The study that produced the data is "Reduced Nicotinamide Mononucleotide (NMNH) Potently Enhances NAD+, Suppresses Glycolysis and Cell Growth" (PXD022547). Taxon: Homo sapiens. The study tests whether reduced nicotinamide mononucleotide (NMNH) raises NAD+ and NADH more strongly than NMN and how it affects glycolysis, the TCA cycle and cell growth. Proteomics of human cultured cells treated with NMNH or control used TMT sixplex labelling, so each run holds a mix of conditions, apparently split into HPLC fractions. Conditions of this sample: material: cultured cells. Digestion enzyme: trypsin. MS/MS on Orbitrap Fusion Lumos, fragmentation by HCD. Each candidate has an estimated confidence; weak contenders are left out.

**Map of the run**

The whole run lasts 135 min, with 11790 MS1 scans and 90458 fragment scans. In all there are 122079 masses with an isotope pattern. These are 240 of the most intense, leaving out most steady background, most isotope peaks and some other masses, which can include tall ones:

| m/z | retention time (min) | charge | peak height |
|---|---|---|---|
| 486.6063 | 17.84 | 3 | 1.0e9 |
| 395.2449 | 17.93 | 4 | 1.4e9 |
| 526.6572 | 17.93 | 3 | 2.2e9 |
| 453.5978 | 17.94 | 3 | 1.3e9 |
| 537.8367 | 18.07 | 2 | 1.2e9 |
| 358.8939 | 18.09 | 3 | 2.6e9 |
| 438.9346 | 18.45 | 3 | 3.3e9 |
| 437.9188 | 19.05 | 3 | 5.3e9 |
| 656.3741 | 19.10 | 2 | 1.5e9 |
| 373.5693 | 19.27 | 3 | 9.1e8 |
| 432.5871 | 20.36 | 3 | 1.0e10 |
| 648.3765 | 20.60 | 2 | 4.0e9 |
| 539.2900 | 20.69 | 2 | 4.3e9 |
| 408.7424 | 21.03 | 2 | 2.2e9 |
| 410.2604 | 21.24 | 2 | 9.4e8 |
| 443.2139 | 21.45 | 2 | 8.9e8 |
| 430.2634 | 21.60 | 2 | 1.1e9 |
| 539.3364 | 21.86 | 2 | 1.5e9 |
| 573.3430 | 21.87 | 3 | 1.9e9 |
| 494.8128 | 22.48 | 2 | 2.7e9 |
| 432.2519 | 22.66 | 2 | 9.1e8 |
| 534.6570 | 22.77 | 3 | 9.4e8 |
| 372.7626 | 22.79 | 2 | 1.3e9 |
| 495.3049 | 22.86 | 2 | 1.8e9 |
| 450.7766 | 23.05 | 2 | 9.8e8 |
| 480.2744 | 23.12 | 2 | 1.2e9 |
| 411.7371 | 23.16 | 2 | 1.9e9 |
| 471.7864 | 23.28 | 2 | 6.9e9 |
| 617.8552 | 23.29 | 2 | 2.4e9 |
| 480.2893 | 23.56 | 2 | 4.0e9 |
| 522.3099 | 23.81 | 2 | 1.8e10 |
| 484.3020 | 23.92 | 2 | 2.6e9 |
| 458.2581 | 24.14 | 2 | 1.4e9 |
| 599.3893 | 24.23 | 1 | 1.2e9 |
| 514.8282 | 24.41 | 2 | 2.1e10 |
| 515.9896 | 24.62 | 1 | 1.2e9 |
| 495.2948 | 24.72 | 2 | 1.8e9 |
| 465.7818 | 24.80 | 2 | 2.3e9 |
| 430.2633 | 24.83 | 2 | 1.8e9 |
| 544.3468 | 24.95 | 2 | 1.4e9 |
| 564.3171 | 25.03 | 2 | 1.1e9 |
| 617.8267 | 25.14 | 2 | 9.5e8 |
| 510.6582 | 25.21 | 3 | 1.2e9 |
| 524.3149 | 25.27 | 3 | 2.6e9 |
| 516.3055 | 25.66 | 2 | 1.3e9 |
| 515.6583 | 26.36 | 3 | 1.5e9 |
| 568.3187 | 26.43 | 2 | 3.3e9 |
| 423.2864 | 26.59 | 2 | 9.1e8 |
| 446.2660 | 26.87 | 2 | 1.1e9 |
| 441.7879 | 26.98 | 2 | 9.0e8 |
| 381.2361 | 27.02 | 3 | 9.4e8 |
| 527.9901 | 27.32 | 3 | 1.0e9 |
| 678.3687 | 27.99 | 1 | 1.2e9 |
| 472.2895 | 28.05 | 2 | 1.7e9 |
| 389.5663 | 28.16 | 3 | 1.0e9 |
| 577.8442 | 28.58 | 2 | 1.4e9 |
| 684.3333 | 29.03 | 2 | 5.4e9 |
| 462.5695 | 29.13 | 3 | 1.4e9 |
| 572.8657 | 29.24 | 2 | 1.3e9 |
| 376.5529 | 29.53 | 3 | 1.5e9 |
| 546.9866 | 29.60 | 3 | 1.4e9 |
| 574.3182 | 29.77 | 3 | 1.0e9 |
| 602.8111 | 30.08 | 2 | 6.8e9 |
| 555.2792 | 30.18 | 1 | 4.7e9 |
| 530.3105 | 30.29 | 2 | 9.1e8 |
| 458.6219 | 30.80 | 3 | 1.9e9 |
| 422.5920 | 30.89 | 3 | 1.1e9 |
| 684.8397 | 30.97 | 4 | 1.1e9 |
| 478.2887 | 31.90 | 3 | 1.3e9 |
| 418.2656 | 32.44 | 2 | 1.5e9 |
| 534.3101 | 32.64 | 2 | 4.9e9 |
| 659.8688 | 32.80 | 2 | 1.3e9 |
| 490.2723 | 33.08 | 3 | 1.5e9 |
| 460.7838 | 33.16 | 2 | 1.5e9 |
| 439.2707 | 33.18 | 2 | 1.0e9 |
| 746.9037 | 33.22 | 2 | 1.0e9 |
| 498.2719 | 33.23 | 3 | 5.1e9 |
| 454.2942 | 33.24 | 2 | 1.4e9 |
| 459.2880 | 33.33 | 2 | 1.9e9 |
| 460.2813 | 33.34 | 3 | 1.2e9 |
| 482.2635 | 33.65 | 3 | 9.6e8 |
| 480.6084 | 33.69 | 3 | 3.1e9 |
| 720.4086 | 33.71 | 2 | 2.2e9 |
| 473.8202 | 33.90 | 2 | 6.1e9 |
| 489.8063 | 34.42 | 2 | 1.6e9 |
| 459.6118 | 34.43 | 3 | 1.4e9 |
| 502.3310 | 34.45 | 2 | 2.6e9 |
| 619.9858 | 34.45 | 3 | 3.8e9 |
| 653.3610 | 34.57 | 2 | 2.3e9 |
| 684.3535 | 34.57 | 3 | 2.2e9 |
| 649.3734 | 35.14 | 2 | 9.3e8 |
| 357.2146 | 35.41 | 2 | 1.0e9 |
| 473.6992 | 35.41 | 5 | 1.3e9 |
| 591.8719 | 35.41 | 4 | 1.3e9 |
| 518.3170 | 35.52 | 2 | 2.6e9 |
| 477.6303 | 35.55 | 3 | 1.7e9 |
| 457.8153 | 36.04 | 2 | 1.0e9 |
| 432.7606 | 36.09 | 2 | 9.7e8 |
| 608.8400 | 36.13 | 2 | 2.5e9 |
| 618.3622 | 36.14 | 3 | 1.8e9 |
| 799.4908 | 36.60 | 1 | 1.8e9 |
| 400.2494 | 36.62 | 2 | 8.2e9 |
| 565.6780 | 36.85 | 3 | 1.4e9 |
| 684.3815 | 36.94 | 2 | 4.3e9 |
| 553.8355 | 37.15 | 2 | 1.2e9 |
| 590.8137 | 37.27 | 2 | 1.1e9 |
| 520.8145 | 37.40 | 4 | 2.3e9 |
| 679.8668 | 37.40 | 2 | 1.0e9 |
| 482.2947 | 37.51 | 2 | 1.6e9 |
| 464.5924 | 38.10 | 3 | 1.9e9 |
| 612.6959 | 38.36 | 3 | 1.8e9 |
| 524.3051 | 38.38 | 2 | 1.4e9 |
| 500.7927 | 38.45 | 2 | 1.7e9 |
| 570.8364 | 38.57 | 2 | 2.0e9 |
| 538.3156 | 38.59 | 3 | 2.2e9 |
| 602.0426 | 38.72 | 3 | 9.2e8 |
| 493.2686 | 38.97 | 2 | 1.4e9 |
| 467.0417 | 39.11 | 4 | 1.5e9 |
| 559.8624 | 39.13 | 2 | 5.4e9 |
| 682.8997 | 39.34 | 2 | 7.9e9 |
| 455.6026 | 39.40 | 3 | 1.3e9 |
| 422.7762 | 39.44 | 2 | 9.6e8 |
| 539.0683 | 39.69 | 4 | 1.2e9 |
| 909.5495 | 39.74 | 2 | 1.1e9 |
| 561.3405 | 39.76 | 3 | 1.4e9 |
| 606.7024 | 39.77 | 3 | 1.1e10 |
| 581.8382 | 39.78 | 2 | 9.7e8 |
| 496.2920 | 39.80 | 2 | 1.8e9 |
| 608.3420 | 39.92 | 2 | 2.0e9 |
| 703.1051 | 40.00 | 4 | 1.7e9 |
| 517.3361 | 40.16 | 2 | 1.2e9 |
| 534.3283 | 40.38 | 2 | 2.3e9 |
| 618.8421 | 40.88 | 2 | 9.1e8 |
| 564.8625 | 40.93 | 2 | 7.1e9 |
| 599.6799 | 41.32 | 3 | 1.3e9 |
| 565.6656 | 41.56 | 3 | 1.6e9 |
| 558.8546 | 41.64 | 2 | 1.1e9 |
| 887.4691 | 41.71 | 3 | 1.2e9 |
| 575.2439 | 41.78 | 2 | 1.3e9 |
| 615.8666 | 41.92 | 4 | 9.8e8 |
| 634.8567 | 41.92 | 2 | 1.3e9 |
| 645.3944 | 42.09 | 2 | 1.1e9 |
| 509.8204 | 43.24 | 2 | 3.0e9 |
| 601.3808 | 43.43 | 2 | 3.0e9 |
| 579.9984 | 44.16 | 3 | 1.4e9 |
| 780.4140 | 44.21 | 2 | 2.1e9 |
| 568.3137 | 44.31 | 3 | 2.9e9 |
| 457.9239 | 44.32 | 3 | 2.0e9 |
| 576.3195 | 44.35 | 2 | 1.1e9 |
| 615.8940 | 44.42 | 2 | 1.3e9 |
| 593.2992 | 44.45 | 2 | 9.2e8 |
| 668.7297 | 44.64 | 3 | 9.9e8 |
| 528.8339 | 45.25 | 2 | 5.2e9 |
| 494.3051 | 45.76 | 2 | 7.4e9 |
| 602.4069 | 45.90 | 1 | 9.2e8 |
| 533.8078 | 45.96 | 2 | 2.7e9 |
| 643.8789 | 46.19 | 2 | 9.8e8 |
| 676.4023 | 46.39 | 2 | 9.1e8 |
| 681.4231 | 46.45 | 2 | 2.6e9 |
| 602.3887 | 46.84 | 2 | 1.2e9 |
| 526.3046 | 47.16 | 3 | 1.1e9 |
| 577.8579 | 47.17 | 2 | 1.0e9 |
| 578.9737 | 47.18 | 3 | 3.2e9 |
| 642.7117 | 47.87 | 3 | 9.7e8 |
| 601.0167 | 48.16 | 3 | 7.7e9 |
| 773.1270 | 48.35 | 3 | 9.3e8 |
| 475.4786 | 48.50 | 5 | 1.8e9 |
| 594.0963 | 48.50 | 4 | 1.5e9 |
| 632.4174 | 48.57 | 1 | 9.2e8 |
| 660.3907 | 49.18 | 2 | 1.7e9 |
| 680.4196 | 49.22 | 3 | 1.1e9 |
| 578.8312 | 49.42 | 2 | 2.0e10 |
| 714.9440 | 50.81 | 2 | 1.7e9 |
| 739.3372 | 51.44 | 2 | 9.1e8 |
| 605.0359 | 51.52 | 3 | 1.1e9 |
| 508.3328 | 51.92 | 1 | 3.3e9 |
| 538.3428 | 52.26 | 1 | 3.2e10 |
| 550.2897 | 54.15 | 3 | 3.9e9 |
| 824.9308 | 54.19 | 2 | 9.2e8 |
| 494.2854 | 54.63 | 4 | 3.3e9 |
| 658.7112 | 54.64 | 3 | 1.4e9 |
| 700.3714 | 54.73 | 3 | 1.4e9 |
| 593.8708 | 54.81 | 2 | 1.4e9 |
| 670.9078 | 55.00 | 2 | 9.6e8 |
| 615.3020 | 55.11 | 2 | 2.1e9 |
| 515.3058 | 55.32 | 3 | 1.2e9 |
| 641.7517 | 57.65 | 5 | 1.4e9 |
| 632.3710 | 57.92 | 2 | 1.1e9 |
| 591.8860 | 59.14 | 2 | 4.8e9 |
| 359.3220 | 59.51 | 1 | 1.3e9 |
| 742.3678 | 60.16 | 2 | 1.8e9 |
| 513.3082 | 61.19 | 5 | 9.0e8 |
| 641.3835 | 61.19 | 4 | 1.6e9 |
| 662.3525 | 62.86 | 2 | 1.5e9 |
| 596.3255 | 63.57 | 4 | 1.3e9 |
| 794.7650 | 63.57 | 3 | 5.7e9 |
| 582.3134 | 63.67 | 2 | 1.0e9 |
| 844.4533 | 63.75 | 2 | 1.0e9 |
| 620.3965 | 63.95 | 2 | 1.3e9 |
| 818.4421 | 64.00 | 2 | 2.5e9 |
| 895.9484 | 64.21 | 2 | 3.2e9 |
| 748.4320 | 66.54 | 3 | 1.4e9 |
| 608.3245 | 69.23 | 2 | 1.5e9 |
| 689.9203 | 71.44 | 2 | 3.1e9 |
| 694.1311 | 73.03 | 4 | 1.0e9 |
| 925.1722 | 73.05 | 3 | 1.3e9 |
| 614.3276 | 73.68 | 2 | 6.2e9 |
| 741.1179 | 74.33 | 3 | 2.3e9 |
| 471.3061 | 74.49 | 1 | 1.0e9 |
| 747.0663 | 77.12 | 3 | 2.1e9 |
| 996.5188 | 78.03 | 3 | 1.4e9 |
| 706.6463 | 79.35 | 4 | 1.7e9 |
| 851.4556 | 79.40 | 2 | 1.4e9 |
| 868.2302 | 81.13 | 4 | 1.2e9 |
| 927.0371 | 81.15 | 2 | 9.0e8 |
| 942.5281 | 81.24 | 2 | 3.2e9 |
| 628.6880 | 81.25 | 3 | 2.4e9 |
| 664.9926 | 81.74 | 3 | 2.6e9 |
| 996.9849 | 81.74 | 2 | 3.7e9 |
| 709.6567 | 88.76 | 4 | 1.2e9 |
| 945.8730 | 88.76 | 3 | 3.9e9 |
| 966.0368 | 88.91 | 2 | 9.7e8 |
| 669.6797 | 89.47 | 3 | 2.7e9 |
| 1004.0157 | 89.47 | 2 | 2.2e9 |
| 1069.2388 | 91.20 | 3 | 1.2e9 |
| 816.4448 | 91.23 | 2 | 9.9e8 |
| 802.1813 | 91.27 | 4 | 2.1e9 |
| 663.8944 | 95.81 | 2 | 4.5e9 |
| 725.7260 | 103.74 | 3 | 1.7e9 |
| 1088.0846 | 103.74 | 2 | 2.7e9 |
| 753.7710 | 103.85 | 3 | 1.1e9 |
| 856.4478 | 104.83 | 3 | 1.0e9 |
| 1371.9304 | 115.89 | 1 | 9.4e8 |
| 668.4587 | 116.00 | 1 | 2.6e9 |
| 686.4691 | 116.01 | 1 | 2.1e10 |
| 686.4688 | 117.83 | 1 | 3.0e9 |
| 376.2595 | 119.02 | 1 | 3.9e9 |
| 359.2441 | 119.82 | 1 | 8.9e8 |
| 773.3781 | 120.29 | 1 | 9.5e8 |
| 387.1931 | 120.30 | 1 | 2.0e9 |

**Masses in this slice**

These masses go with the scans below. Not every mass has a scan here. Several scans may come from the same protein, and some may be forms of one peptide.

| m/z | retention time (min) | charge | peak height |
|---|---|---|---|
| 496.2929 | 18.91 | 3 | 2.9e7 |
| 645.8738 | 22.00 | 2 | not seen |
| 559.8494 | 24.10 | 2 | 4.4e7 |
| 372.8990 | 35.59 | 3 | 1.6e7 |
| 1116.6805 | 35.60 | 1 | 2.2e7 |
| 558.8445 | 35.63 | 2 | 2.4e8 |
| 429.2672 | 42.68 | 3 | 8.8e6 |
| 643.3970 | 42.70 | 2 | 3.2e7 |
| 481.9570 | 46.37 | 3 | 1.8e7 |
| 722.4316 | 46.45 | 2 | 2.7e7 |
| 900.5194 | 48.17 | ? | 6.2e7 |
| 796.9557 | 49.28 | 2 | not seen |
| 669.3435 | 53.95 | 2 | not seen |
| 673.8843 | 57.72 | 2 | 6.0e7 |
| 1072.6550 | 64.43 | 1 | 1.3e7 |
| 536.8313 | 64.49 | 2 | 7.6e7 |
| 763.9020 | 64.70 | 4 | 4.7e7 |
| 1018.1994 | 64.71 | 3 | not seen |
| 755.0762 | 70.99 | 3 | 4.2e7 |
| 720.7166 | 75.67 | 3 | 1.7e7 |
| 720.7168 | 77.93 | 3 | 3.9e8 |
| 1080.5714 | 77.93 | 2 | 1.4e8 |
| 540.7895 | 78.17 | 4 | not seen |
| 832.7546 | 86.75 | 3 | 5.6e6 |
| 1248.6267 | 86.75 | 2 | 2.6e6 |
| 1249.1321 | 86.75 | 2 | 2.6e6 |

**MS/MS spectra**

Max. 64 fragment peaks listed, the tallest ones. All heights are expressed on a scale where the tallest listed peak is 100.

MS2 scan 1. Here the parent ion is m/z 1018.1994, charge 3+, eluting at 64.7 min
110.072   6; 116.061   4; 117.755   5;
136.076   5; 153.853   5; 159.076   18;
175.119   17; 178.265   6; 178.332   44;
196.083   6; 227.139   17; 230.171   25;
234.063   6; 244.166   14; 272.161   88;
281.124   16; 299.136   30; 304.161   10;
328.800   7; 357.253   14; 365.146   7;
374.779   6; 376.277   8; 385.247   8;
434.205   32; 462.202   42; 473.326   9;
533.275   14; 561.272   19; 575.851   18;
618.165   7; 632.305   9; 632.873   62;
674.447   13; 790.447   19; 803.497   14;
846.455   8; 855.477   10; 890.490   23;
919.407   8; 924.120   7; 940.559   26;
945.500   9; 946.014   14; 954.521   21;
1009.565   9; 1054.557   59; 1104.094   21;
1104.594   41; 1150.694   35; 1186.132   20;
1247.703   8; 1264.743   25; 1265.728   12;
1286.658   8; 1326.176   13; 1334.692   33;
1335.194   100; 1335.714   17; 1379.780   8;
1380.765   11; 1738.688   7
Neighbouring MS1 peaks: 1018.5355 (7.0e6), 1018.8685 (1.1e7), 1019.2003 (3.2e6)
Fragment matches: 175.12 [y1], 674.45 [y4], 803.50 [y5], 940.56 [y6], 1150.69 [y8], 575.85 [y8++], 1264.74 [y9], 632.87 [y9++], 1379.78 [y10], 790.45 [y12++], 890.49 [y14++], 954.52 [y15++], 1054.56 [y17++], 1104.09 [y18++], 1334.69 [y22++], 159.08 [b2], 272.16 [b3], 385.25 [b4], 945.50 [b9], 1247.70 [y9-NH3], 846.46 [y13-NH3++], 946.01 [y15-NH3++], 1326.18 [y22-NH3++], 244.17 [a3], 357.25 [a4], 281.12 [internal PSN-H2O], 299.14 [internal PSN], 365.15 [internal SNY], 462.20 [internal PSNY], 561.27 [internal PSNYV], 632.31 [internal PSNYVA], 110.07 [immonium H], 136.08 [immonium Y], 230.17 [intact tag], 1104.59 [y18++ iso1], 1335.19 [y22++ iso1]
First choice: TGLIPSNYVAEQAESIDNPLHEAAK(tmt)R
Confidence: almost certain

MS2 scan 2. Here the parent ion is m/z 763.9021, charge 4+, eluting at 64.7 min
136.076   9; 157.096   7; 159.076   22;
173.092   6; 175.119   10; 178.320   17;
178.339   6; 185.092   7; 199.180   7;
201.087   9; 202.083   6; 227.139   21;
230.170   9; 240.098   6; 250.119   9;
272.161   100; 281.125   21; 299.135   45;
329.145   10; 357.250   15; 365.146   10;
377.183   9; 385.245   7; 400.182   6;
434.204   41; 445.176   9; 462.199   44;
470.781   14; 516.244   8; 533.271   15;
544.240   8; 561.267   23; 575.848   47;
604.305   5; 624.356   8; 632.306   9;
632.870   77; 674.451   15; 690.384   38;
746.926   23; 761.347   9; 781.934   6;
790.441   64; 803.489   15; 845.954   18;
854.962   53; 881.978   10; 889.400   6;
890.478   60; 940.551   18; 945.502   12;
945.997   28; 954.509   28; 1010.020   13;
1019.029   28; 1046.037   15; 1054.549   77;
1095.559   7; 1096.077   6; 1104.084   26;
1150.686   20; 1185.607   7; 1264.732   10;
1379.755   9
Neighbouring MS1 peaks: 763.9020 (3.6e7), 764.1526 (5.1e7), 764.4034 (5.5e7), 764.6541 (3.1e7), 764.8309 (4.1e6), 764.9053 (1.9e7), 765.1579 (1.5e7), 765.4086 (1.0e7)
Same neutral mass as scan 1, at another charge and at about the same time. Recurring here: scan 1's y9, y9++, y10, y12++, y14++, y15++, y17++ and y18++.
Fragment matches: 175.12 [y1], 674.45 [y4], 803.49 [y5], 940.55 [y6], 470.78 [y6++], 1150.69 [y8], 575.85 [y8++], 1264.73 [y9], 632.87 [y9++], 1379.76 [y10], 690.38 [y10++], 746.93 [y11++], 790.44 [y12++], 854.96 [y13++], 890.48 [y14++], 954.51 [y15++], 1019.03 [y16++], 1054.55 [y17++], 1104.08 [y18++], 1185.61 [y19++], 159.08 [b2], 272.16 [b3], 385.25 [b4], 945.50 [b9], 624.36 [y9-NH3++], 781.93 [y12-NH3++], 845.95 [y13-H2O++], 946.00 [y15-NH3++], 1010.02 [y16-H2O++], 1046.04 [y17-NH3++], 357.25 [a4], 157.10 [internal PS-CO], 173.09 [internal AE-CO], 185.09 [internal PS], 201.09 [internal AE], 202.08 [internal SN], 281.13 [internal PSN-H2O], 299.14 [internal PSN], 329.15 [internal AEQ], 365.15 [internal SNY], 377.18 [internal NYV], 400.18 [internal AEQA], 462.20 [internal PSNY], 561.27 [internal PSNYV], 632.31 [internal PSNYVA], 136.08 [immonium Y], 230.17 [intact tag]
First choice: TGLIPSNYVAEQAESIDNPLHEAAK(tmt)R
Confidence: almost certain

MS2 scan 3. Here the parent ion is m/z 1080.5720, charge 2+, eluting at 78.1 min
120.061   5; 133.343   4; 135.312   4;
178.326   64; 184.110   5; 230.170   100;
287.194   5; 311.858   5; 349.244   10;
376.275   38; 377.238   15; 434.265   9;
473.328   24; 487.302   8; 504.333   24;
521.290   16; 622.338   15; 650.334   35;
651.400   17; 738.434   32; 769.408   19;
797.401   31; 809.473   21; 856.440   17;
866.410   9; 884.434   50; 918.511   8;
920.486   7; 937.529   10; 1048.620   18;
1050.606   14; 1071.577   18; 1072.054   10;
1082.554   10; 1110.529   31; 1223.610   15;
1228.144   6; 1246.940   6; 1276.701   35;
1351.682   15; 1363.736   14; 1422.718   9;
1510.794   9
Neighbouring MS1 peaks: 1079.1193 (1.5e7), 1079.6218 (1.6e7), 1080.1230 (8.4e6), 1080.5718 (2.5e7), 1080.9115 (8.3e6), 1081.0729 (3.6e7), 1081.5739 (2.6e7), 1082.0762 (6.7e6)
Fragment matches: 376.28 [y1], 504.33 [y2], 651.40 [y3], 738.43 [y4], 809.47 [y5], 937.53 [y6], 1050.61 [y7], 1276.70 [y9], 1363.74 [y10], 1510.79 [y11], 377.24 [b1], 434.27 [b2], 521.29 [b3], 650.33 [b4], 797.40 [b5], 884.43 [b6], 1110.53 [b8], 1223.61 [b9], 1351.68 [b10], 1422.72 [b11], 487.30 [y2-NH3], 349.24 [a1], 622.34 [a4], 769.41 [a5], 856.44 [a6], 1071.58 [parent-H2O++], 1072.05 [parent-NH3++], 230.17 [intact tag]
First choice: (tmt)-FGSEFSPELQASFQK(tmt)
Confidence: almost certain

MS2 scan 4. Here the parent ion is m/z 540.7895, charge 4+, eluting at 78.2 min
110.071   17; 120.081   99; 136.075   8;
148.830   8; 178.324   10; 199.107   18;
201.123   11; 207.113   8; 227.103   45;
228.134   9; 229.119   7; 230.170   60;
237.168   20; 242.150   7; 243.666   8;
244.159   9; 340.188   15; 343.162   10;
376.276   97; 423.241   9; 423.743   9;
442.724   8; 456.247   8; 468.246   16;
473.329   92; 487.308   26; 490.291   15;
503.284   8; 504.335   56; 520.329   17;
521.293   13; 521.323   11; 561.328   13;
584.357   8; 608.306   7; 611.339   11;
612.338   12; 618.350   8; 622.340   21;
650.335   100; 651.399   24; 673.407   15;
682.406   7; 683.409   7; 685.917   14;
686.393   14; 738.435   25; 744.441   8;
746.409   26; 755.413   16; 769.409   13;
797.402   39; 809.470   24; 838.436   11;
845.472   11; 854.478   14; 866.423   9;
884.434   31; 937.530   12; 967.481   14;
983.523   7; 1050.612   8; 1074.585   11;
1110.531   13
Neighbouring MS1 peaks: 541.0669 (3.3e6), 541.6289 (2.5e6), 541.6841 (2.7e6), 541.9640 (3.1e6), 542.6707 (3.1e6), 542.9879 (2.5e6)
The same neutral mass as scan 3, in a different charge state and at about the same time. Shared peaks include that scan's b8, y1, y2, y3, y4, y5, y6 and y7.
Fragment matches: 376.28 [y1], 504.34 [y2], 651.40 [y3], 738.44 [y4], 809.47 [y5], 937.53 [y6], 1050.61 [y7], 521.29 [b3], 650.34 [b4], 797.40 [b5], 884.43 [b6], 1110.53 [b8], 487.31 [y2-NH3], 244.16 [y2-NH3++], 503.28 [b3-H2O], 866.42 [b6-H2O], 622.34 [a4], 769.41 [a5], 199.11 [internal PE-CO], 227.10 [internal PE], 242.15 [internal LQ], 340.19 [internal PEL], 468.25 [internal PELQ], 120.08 [immonium F], 230.17 [intact tag]
First choice: (tmt)-FGSEFSPELQASFQK(tmt)
Confidence: almost certain
Likely interfering peptide: (tmt)-M(ox)IAGQVLDINLAAEPK(tmt) [z=4] - 473.33 [y2], 490.29 [b2], 561.33 [b3], 618.35 [b4], 673.41 [y4], 744.44 [y5], 746.41 [b5], 845.47 [b6]

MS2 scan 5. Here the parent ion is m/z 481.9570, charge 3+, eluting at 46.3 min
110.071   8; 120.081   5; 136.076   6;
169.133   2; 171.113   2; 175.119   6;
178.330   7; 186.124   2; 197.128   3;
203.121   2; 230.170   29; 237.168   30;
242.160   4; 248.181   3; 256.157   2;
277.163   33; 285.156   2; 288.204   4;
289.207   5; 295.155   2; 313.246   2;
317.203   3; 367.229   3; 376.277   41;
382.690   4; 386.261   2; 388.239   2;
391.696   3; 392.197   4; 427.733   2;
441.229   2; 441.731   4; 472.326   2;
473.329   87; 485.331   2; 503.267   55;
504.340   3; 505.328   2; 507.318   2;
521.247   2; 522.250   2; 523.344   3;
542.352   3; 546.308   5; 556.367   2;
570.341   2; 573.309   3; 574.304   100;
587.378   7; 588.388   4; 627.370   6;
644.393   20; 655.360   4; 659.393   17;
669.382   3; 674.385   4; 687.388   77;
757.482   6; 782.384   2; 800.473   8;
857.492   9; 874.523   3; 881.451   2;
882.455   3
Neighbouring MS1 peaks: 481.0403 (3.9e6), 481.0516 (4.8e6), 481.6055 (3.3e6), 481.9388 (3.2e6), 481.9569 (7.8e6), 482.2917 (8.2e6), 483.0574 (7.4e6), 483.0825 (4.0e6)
Fragment matches: 376.28 [y1], 473.33 [y2], 237.17 [y2++], 587.38 [y3], 644.39 [y4], 757.48 [y5], 317.20 [b1], 388.24 [b2], 503.27 [b3], 574.30 [b4], 687.39 [b5], 800.47 [b6], 857.49 [b7], 570.34 [y3-NH3], 627.37 [y4-NH3], 669.38 [b5-H2O], 289.21 [a1], 546.31 [a4], 659.39 [a5], 171.11 [internal LG], 285.16 [internal LGN], 230.17 [intact tag]
First choice: (tmt)-SADAILGNPK(tmt)
Confidence: almost certain

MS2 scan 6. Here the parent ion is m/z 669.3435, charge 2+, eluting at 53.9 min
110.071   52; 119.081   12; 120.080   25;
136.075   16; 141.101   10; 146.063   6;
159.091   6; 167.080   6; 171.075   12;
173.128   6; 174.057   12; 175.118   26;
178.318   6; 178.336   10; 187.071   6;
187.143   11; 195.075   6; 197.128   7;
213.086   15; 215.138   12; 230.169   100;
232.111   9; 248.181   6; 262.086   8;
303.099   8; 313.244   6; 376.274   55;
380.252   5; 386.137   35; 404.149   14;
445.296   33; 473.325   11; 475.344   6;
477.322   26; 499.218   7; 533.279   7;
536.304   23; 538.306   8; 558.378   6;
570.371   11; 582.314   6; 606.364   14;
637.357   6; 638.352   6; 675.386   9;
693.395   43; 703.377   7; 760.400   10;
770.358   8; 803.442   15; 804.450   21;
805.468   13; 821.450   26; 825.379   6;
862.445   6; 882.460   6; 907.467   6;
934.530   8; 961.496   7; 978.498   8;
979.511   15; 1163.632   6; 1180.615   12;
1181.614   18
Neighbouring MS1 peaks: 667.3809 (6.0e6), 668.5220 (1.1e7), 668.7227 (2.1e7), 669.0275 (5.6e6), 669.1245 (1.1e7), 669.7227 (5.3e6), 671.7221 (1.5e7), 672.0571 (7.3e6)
Fragment matches: 376.27 [y1], 477.32 [y2], 606.36 [y3], 693.40 [y4], 821.45 [y5], 934.53 [y6], 174.06 [b1], 303.10 [b2], 404.15 [b3], 675.39 [y4-H2O], 803.44 [y5-H2O], 386.14 [b3-H2O], 499.22 [b4-H2O], 146.06 [a1], 230.17 [intact tag]
First choice: (ac)-METLQSETK(tmt)
Confidence: almost certain

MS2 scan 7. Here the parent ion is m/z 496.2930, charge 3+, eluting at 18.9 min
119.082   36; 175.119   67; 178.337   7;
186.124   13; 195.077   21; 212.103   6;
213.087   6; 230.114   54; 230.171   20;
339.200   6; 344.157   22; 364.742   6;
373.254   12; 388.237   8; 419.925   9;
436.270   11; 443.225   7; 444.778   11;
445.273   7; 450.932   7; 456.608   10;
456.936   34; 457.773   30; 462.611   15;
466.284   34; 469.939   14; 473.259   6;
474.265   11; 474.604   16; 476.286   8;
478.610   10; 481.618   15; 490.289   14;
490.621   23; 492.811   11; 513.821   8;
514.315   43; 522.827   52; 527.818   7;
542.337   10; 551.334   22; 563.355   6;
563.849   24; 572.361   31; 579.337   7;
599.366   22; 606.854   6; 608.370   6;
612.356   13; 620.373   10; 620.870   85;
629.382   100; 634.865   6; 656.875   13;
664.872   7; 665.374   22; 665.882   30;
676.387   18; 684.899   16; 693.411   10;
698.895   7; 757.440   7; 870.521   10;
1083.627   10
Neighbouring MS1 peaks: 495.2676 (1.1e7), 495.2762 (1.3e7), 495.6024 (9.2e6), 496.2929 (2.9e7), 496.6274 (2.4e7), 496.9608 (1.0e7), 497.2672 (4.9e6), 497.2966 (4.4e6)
Fragment matches: 175.12 [y1], 388.24 [y3], 373.25 [y4++], 466.28 [y6++], 522.83 [y7++], 572.36 [y8++], 629.38 [y9++], 419.93 [y9+++], 693.41 [y10++], 462.61 [y10+++], 230.11 [b2], 344.16 [b3], 443.23 [b4], 656.88 [b10++], 364.74 [y4-NH3++], 457.77 [y6-NH3++], 513.82 [y7-H2O++], 514.32 [y7-NH3++], 563.36 [y8-H2O++], 563.85 [y8-NH3++], 620.37 [y9-H2O++], 620.87 [y9-NH3++], 684.90 [y10-NH3++], 212.10 [b2-H2O], 213.09 [b2-NH3], 490.29 [parent-H2O+++], 490.62 [parent-NH3+++], 230.17 [intact tag]
First choice: TQNVLGEK(tmt)GRR
Confidence: almost certain

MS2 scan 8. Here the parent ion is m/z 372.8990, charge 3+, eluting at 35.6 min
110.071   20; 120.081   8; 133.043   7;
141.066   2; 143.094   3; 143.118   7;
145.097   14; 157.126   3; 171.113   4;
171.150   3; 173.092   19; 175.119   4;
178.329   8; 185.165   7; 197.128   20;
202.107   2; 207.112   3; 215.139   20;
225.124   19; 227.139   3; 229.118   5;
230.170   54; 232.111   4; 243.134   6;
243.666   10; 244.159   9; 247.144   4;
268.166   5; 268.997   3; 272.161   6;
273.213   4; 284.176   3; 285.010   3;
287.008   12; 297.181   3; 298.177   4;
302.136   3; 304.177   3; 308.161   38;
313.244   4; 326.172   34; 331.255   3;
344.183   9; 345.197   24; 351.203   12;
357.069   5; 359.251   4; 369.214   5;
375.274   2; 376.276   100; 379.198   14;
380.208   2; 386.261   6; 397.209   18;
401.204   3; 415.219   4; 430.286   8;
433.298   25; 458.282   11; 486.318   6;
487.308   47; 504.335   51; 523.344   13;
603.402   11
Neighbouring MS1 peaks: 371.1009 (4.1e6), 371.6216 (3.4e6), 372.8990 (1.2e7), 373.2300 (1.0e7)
Fragment matches: 376.28 [y1], 504.34 [y2], 603.40 [y3], 243.13 [b2], 344.18 [b3], 415.22 [b4], 359.25 [y1-NH3], 487.31 [y2-NH3], 244.16 [y2-NH3++], 225.12 [b2-H2O], 326.17 [b3-H2O], 397.21 [b4-H2O], 215.14 [a2], 143.12 [internal AV-CO], 145.10 [internal TA-CO], 171.11 [internal AV], 173.09 [internal TA], 272.16 [internal TAV], 230.17 [intact tag]
First choice: ELTAVVQK(tmt)
Confidence: almost certain

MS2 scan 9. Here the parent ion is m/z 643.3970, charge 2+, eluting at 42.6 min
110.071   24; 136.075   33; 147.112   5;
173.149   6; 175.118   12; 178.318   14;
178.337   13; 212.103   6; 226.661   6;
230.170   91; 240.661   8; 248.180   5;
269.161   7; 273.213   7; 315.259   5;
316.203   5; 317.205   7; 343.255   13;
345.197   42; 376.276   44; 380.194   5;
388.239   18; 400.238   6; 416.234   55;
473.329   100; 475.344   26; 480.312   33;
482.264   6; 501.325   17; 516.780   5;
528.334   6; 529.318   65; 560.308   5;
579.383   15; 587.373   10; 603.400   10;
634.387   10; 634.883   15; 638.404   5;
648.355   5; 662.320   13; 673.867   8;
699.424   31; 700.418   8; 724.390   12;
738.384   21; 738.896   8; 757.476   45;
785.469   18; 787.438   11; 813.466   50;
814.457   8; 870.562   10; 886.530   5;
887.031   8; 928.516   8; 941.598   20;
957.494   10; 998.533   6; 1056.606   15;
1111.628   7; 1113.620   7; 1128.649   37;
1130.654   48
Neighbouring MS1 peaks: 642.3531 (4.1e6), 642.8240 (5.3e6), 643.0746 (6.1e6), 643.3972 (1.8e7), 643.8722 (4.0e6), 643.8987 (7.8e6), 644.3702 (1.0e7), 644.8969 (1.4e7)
Against scan 5, the neutral mass is about 158.07 Da lighter. The peaks in common include that scan's y1, y2, y3 and y5. Shifted by that mass: scan 5's b3 to 345.20 (b1 here), b4 to 416.23 (b2 here), b5 to 529.32 (b3 here), b7 to 699.42 (b5 here).
Fragment matches: 376.28 [y1], 473.33 [y2], 587.37 [y3], 757.48 [y5], 870.56 [y6], 941.60 [y7], 345.20 [b1], 416.23 [b2], 529.32 [b3], 699.42 [b5], 813.47 [b6], 317.21 [a1], 388.24 [a2], 501.33 [a3], 785.47 [a6], 634.39 [parent-H2O++], 634.88 [parent-NH3++], 212.10 [internal NP], 230.17 [intact tag]
First choice: (tmt)-DAILGNPK(tmt)
Confidence: almost certain

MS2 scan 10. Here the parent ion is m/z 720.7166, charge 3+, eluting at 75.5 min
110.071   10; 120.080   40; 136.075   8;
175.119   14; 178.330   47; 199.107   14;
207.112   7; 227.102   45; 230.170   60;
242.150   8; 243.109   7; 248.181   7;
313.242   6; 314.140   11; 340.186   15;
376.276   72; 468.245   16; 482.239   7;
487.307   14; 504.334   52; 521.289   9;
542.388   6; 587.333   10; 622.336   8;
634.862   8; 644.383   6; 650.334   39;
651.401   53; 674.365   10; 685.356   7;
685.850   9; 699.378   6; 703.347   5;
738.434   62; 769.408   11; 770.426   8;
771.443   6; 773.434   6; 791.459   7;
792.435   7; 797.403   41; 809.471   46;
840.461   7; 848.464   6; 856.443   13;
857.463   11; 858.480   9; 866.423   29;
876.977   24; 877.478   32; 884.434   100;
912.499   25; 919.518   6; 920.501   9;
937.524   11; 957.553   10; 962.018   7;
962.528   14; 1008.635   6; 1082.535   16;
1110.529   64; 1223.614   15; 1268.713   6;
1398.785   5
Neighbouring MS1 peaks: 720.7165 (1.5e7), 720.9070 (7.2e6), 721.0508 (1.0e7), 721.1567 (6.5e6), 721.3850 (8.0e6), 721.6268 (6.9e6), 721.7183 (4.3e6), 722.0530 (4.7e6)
The same neutral mass as scan 4, at another charge, but 3 min earlier. The peaks in common include scan 4's b6, b8, y1, y2, y3, y4, y5 and y6.
Fragment matches: 376.28 [y1], 504.33 [y2], 651.40 [y3], 738.43 [y4], 809.47 [y5], 937.52 [y6], 521.29 [b3], 650.33 [b4], 797.40 [b5], 884.43 [b6], 1110.53 [b8], 1223.61 [b9], 487.31 [y2-NH3], 791.46 [y5-H2O], 919.52 [y6-H2O], 920.50 [y6-NH3], 866.42 [b6-H2O], 622.34 [a4], 769.41 [a5], 856.44 [a6], 1082.54 [a8], 199.11 [internal PE-CO], 227.10 [internal PE], 242.15 [internal LQ], 340.19 [internal PEL], 468.25 [internal PELQ], 120.08 [immonium F], 230.17 [intact tag]
First choice: (tmt)-FGSEFSPELQASFQK(tmt)
Confidence: almost certain

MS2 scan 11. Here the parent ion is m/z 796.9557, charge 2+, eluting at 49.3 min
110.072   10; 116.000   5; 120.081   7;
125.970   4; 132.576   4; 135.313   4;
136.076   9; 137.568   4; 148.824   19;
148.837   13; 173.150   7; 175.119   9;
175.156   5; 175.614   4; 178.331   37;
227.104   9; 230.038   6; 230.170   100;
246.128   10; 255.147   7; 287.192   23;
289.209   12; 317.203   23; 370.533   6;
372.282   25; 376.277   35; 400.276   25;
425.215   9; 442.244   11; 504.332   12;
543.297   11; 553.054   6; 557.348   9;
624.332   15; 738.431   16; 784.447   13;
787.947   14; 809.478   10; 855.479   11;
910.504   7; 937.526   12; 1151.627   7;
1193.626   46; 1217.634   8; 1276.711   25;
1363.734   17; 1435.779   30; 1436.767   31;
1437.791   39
Compared with scan 10, the neutral mass is about 567.23 Da lighter. Recurring here: that scan's y1, y2, y4, y5 and y6. Shifted by that mass: that scan's b6 to 317.20 (b1 here), b8 to 543.30 (b3 here).
Fragment matches: 376.28 [y1], 504.33 [y2], 738.43 [y4], 809.48 [y5], 937.53 [y6], 1276.71 [y9], 317.20 [b1], 543.30 [b3], 784.45 [b5], 855.48 [b6], 1217.63 [b9], 289.21 [a1], 787.95 [parent-H2O++], 120.08 [immonium F], 230.17 [intact tag]
First choice: (tmt)-SPELQASFQK(tmt)
Confidence: almost certain

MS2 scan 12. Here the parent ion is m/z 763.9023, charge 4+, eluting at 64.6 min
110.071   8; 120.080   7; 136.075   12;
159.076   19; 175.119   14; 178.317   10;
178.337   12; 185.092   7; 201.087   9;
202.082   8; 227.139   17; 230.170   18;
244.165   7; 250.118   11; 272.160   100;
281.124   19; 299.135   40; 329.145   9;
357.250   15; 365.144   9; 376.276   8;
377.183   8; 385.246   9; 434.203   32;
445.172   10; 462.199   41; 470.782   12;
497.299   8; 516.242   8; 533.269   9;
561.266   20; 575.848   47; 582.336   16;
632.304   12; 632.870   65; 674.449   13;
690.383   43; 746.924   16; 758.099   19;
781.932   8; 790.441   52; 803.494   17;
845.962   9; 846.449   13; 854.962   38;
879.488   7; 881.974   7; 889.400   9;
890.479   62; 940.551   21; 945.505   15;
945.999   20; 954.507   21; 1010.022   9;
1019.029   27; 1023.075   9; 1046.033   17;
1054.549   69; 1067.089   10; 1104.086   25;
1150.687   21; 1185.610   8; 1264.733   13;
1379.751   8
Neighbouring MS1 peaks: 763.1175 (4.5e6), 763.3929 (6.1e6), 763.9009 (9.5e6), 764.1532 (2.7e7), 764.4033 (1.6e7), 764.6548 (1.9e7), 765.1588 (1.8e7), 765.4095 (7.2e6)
The same precursor as scan 2 and at about the same time. The peaks in common include that scan's y12++, y13++, y14++, y15++, y16++, y17++, y18++ and y19++.
Fragment matches: 175.12 [y1], 674.45 [y4], 803.49 [y5], 940.55 [y6], 470.78 [y6++], 1150.69 [y8], 575.85 [y8++], 1264.73 [y9], 632.87 [y9++], 1379.75 [y10], 690.38 [y10++], 746.92 [y11++], 790.44 [y12++], 854.96 [y13++], 890.48 [y14++], 954.51 [y15++], 1019.03 [y16++], 1054.55 [y17++], 1104.09 [y18++], 1185.61 [y19++], 159.08 [b2], 272.16 [b3], 385.25 [b4], 945.51 [b9], 781.93 [y12-NH3++], 845.96 [y13-H2O++], 881.97 [y14-NH3++], 946.00 [y15-NH3++], 1010.02 [y16-H2O++], 1046.03 [y17-NH3++], 244.17 [a3], 357.25 [a4], 185.09 [internal PS], 201.09 [internal AE], 202.08 [internal SN], 281.12 [internal PSN-H2O], 299.14 [internal PSN], 329.15 [internal AEQ], 365.14 [internal SNY], 377.18 [internal NYV], 462.20 [internal PSNY], 561.27 [internal PSNYV], 632.30 [internal PSNYVA], 110.07 [immonium H], 136.08 [immonium Y], 230.17 [intact tag]
First choice: TGLIPSNYVAEQAESIDNPLHEAAK(tmt)R
Confidence: almost certain

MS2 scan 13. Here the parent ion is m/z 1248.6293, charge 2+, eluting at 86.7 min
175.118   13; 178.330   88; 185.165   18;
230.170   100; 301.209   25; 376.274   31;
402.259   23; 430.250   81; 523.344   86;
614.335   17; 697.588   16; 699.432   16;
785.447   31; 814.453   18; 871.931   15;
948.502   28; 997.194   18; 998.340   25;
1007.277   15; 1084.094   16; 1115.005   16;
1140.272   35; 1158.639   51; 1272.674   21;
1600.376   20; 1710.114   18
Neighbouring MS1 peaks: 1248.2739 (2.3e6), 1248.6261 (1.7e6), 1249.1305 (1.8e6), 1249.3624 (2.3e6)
Fragment matches: 376.27 [y1], 523.34 [y2], 785.45 [y4], 948.50 [y5], 1158.64 [y7], 1272.67 [y8], 301.21 [b1], 430.25 [b2], 614.34 [b4], 814.45 [b6], 402.26 [a2], 230.17 [intact tag]
First choice: (tmt)-AEPSISYSC(cam)NPLYFDFK(tmt)
Confidence: almost certain

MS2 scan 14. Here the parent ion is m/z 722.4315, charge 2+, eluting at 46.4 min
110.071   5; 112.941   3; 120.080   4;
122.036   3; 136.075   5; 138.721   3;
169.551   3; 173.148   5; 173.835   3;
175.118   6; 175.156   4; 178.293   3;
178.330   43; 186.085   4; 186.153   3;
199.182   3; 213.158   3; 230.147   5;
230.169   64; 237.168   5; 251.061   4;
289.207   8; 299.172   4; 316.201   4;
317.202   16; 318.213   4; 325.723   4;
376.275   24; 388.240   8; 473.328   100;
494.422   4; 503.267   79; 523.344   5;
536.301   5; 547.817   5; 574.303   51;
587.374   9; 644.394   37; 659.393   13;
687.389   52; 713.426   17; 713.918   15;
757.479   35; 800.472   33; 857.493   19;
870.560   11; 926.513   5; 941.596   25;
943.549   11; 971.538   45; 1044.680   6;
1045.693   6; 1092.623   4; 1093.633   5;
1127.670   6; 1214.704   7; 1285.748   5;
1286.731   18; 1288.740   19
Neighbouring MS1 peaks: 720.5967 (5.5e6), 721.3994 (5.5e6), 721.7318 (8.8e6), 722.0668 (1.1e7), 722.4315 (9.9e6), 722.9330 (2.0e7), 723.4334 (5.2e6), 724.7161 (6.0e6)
Same neutral mass as scan 5, in a different charge state and at about the same time. The peaks in common include scan 5's b5, b6, b7, y1, y2, y3, y4 and y5.
Fragment matches: 376.28 [y1], 473.33 [y2], 587.37 [y3], 644.39 [y4], 757.48 [y5], 870.56 [y6], 941.60 [y7], 1127.67 [y9], 317.20 [b1], 388.24 [b2], 503.27 [b3], 574.30 [b4], 687.39 [b5], 800.47 [b6], 857.49 [b7], 971.54 [b8], 289.21 [a1], 659.39 [a5], 713.43 [parent-H2O++], 713.92 [parent-NH3++], 230.17 [intact tag]
First choice: (tmt)-SADAILGNPK(tmt)
Confidence: almost certain

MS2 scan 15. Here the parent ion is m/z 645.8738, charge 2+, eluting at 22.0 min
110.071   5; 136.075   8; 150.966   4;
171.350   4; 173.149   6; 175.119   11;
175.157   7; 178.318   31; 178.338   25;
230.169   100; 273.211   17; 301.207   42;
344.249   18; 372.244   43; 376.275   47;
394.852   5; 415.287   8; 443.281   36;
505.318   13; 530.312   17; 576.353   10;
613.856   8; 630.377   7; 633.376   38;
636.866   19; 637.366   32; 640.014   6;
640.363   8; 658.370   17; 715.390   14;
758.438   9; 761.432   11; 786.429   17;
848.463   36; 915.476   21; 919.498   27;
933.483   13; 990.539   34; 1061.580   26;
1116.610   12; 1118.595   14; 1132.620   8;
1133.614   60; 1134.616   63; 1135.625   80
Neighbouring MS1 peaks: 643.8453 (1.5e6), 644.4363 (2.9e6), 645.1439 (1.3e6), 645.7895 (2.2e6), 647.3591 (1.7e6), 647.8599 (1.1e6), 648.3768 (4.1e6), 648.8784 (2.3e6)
Fragment matches: 376.28 [y1], 505.32 [y2], 576.35 [y3], 633.38 [y4], 761.43 [y5], 848.46 [y6], 919.50 [y7], 990.54 [y8], 301.21 [b1], 372.24 [b2], 443.28 [b3], 530.31 [b4], 658.37 [b5], 715.39 [b6], 786.43 [b7], 915.48 [b8], 640.36 [b5-H2O], 273.21 [a1], 344.25 [a2], 415.29 [a3], 630.38 [a5], 758.44 [a7], 636.87 [parent-H2O++], 637.37 [parent-NH3++], 230.17 [intact tag]
First choice: (tmt)-AAASQGAEK(tmt)
Confidence: almost certain

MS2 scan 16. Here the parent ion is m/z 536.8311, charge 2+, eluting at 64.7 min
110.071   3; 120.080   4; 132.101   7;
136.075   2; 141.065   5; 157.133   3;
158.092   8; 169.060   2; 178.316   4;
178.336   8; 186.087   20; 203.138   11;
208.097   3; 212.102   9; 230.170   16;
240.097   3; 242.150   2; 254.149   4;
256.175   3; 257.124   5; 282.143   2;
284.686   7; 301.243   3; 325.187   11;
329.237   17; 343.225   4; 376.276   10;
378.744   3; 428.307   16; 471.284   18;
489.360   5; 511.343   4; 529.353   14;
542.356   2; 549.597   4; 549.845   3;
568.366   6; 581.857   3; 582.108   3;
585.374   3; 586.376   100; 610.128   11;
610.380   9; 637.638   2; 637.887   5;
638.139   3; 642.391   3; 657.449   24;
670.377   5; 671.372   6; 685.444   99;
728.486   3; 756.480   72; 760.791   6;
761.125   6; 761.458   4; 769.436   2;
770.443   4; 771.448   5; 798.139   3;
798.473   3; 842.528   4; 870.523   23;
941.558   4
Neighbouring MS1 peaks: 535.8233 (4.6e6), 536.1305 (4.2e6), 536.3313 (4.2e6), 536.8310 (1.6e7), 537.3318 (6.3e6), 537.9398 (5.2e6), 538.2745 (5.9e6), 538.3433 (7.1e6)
Fragment matches: 132.10 [y1], 203.14 [y2], 329.24 [b1], 428.31 [b2], 529.35 [b3], 586.38 [b4], 685.44 [b5], 756.48 [b6], 870.52 [b7], 941.56 [b8], 511.34 [b3-H2O], 568.37 [b4-H2O], 301.24 [a1], 657.45 [a5], 728.49 [a6], 842.53 [a7], 158.09 [internal AN-CO], 186.09 [internal AN], 257.12 [internal ANA], 230.17 [intact tag]
First choice: (tmt)-VVTGVANAL
Confidence: almost certain

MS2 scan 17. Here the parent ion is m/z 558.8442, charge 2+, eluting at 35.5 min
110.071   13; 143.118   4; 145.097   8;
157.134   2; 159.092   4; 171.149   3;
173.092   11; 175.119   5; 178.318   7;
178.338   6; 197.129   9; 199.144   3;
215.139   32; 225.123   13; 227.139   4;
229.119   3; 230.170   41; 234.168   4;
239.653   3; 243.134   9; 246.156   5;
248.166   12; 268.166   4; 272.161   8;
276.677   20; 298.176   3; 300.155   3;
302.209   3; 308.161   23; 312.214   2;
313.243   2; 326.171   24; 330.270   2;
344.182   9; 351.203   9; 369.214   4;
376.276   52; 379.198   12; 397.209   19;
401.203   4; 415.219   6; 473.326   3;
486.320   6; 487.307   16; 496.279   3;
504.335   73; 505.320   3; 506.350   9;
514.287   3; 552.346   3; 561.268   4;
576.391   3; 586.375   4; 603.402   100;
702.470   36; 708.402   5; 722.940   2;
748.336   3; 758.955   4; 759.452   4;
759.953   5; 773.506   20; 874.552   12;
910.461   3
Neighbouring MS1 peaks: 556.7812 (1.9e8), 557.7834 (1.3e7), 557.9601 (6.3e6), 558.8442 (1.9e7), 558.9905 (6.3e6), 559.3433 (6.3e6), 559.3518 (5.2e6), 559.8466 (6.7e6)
Same neutral mass as scan 8, at another charge and at about the same time. Shared peaks include that scan's b2, b3, b4, y1, y2 and y3.
Fragment matches: 376.28 [y1], 504.34 [y2], 603.40 [y3], 702.47 [y4], 773.51 [y5], 874.55 [y6], 243.13 [b2], 344.18 [b3], 415.22 [b4], 514.29 [b5], 487.31 [y2-NH3], 586.38 [y3-NH3], 225.12 [b2-H2O], 326.17 [b3-H2O], 397.21 [b4-H2O], 496.28 [b5-H2O], 215.14 [a2], 145.10 [internal TA-CO], 171.15 [internal VV-CO], 173.09 [internal TA], 199.14 [internal VV], 272.16 [internal TAV], 230.17 [intact tag]
First choice: ELTAVVQK(tmt)
Confidence: almost certain

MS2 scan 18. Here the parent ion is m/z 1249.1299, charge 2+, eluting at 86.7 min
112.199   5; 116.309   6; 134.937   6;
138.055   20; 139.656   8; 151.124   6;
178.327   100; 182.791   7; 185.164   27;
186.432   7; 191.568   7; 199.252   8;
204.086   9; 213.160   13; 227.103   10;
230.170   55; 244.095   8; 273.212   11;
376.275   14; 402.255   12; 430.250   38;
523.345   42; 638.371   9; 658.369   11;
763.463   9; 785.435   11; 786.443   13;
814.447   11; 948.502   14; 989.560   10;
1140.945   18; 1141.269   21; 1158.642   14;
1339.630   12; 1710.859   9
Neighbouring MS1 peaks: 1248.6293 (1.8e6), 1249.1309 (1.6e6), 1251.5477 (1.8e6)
Fragment matches: 376.28 [y1], 523.35 [y2], 638.37 [y3], 785.44 [y4], 948.50 [y5], 1158.64 [y7], 430.25 [b2], 814.45 [b6], 273.21 [a1], 402.26 [a2], 230.17 [intact tag], 786.44 [y4 iso1]
First choice: (tmt)-AEPSISYSC(cam)NPLYFDFK(tmt) with an M+1 precursor
Confidence: almost certain

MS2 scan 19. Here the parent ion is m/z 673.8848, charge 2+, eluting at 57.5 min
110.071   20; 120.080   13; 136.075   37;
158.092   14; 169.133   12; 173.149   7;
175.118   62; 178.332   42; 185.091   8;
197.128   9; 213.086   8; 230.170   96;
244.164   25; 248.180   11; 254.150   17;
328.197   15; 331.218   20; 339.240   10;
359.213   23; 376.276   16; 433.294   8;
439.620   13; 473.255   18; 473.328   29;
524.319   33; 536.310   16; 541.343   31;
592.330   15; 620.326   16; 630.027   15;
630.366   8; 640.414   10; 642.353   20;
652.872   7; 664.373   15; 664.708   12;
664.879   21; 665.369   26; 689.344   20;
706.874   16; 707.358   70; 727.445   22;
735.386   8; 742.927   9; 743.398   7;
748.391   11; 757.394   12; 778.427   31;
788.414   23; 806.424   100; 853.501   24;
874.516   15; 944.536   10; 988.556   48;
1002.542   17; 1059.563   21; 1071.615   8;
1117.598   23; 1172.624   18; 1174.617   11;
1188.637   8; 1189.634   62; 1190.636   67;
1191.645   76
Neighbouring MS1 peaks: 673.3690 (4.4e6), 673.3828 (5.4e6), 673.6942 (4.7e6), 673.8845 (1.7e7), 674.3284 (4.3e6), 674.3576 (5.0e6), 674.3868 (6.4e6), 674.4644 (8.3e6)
Fragment matches: 175.12 [y1], 541.34 [y5], 640.41 [y6], 727.45 [y7], 874.52 [y8], 988.56 [y9], 359.21 [b1], 473.26 [b2], 620.33 [b3], 707.36 [b4], 806.42 [b5], 1002.54 [b7], 1059.56 [b8], 158.09 [y1-NH3], 328.20 [y3-NH3], 524.32 [y5-NH3], 689.34 [b4-H2O], 788.41 [b5-H2O], 331.22 [a1], 592.33 [a3], 778.43 [a5], 664.88 [parent-H2O++], 665.37 [parent-NH3++], 169.13 [internal VP-CO], 197.13 [internal VP], 254.15 [internal PVG], 120.08 [immonium F], 230.17 [intact tag]
First choice: (tmt)-ENFSVPVGLR
Confidence: almost certain

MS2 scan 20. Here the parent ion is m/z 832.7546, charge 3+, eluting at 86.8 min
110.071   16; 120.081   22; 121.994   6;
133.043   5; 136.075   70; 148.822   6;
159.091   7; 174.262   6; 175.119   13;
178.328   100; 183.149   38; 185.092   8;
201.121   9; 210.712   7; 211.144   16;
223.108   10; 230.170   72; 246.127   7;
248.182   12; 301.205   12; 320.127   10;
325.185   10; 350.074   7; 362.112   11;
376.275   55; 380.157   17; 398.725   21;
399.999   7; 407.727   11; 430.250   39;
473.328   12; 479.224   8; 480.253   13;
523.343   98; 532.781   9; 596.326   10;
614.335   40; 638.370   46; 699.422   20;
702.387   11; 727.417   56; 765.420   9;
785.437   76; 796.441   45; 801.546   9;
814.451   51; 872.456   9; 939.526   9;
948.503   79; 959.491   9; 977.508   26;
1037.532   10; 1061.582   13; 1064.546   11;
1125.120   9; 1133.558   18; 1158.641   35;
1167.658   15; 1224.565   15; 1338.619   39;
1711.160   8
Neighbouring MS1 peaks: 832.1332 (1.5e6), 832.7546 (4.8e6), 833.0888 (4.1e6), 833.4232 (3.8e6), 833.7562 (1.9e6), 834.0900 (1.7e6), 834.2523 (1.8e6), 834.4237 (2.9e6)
The same neutral mass as scan 13, in a different charge state and at about the same time. The peaks in common include that scan's b2, b4, b6, y1, y2, y4, y5 and y7.
Fragment matches: 376.28 [y1], 523.34 [y2], 638.37 [y3], 785.44 [y4], 948.50 [y5], 1061.58 [y6], 1158.64 [y7], 301.21 [b1], 430.25 [b2], 614.34 [b4], 727.42 [b5], 814.45 [b6], 977.51 [b7], 1064.55 [b8], 1224.57 [b9], 1338.62 [b10], 596.33 [b4-H2O], 796.44 [b6-H2O], 699.42 [a5], 183.15 [internal PL-CO], 185.09 [internal PS], 201.12 [internal SI], 211.14 [internal PL], 325.19 [internal NPL], 362.11 [internal SC(cam)N], 120.08 [immonium F], 133.04 [immonium C(cam)], 136.08 [immonium Y], 230.17 [intact tag]
First choice: (tmt)-AEPSISYSC(cam)NPLYFDFK(tmt)
Confidence: almost certain

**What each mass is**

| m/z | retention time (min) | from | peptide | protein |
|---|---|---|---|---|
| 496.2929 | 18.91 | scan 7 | TQNVLGEK(tmt)GRR | RPS3 |
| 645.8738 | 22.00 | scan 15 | (tmt)-AAASQGAEK(tmt) | GPATCH8 |
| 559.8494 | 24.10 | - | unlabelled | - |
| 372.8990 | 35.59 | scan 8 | ELTAVVQK(tmt) | RPS3 |
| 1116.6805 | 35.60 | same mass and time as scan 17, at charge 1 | ELTAVVQK(tmt) | RPS3 |
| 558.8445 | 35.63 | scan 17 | ELTAVVQK(tmt) | RPS3 |
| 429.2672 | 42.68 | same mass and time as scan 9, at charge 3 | (tmt)-DAILGNPK(tmt) | Hemoglobin fetal subunit beta (P02081) of Bos taurus (or a close relative), a contaminant |
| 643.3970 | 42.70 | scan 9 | (tmt)-DAILGNPK(tmt) | Hemoglobin fetal subunit beta (P02081) of Bos taurus (or a close relative), a contaminant |
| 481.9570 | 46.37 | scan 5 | (tmt)-SADAILGNPK(tmt) | Hemoglobin fetal subunit beta (P02081) of Bos taurus (or a close relative), a contaminant |
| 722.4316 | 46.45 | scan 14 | (tmt)-SADAILGNPK(tmt) | Hemoglobin fetal subunit beta (P02081) of Bos taurus (or a close relative), a contaminant |
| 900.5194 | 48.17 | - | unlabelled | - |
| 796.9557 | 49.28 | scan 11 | (tmt)-SPELQASFQK(tmt) | Hemoglobin fetal subunit beta (P02081) of Bos taurus (or a close relative), a contaminant |
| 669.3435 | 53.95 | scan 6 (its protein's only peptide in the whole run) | (ac)-METLQSETK(tmt) | CYREN (rests on one peptide) |
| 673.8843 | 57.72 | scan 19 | (tmt)-ENFSVPVGLR | XRN1 |
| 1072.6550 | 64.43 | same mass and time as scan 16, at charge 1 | (tmt)-VVTGVANAL | Hemoglobin fetal subunit beta (P02081) of Bos taurus (or a close relative), a contaminant |
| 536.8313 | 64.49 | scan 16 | (tmt)-VVTGVANAL | Hemoglobin fetal subunit beta (P02081) of Bos taurus (or a close relative), a contaminant |
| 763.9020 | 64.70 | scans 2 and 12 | TGLIPSNYVAEQAESIDNPLHEAAK(tmt)R | OSTF1 |
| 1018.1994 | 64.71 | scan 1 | TGLIPSNYVAEQAESIDNPLHEAAK(tmt)R | OSTF1 |
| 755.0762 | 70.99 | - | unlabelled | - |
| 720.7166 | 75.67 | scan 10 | (tmt)-FGSEFSPELQASFQK(tmt) | Hemoglobin fetal subunit beta (P02081) of Bos taurus (or a close relative), a contaminant |
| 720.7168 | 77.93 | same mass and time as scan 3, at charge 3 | (tmt)-FGSEFSPELQASFQK(tmt) | Hemoglobin fetal subunit beta (P02081) of Bos taurus (or a close relative), a contaminant |
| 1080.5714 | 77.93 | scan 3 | (tmt)-FGSEFSPELQASFQK(tmt) | Hemoglobin fetal subunit beta (P02081) of Bos taurus (or a close relative), a contaminant |
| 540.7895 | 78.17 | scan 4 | (tmt)-FGSEFSPELQASFQK(tmt) | Hemoglobin fetal subunit beta (P02081) of Bos taurus (or a close relative), a contaminant |
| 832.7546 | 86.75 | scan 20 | (tmt)-AEPSISYSC(cam)NPLYFDFK(tmt) | GPATCH8 |
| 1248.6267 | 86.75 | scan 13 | (tmt)-AEPSISYSC(cam)NPLYFDFK(tmt) | GPATCH8 |
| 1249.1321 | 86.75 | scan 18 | (tmt)-AEPSISYSC(cam)NPLYFDFK(tmt) with an M+1 precursor | GPATCH8 |

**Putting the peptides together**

- Scans 3, 4, 5, 9, 10, 11, 14 and 16: 5 peptides of Hemoglobin fetal subunit beta (P02081, Bos taurus), a common contaminant. These scans cover residues 49-58 and 117-140 of its 145 residues.
- Scans 7, 8 and 17: 2 peptides of Small ribosomal subunit protein uS3 (RPS3, P23396). These scans cover residues 55-65 and 68-75 of its 243 residues.
- Scans 13, 15, 18 and 20: 2 peptides of G patch domain-containing protein 8 (GPATCH8, Q9UKJ3). These scans cover residues 448-456 and 561-577 of its 1502 residues.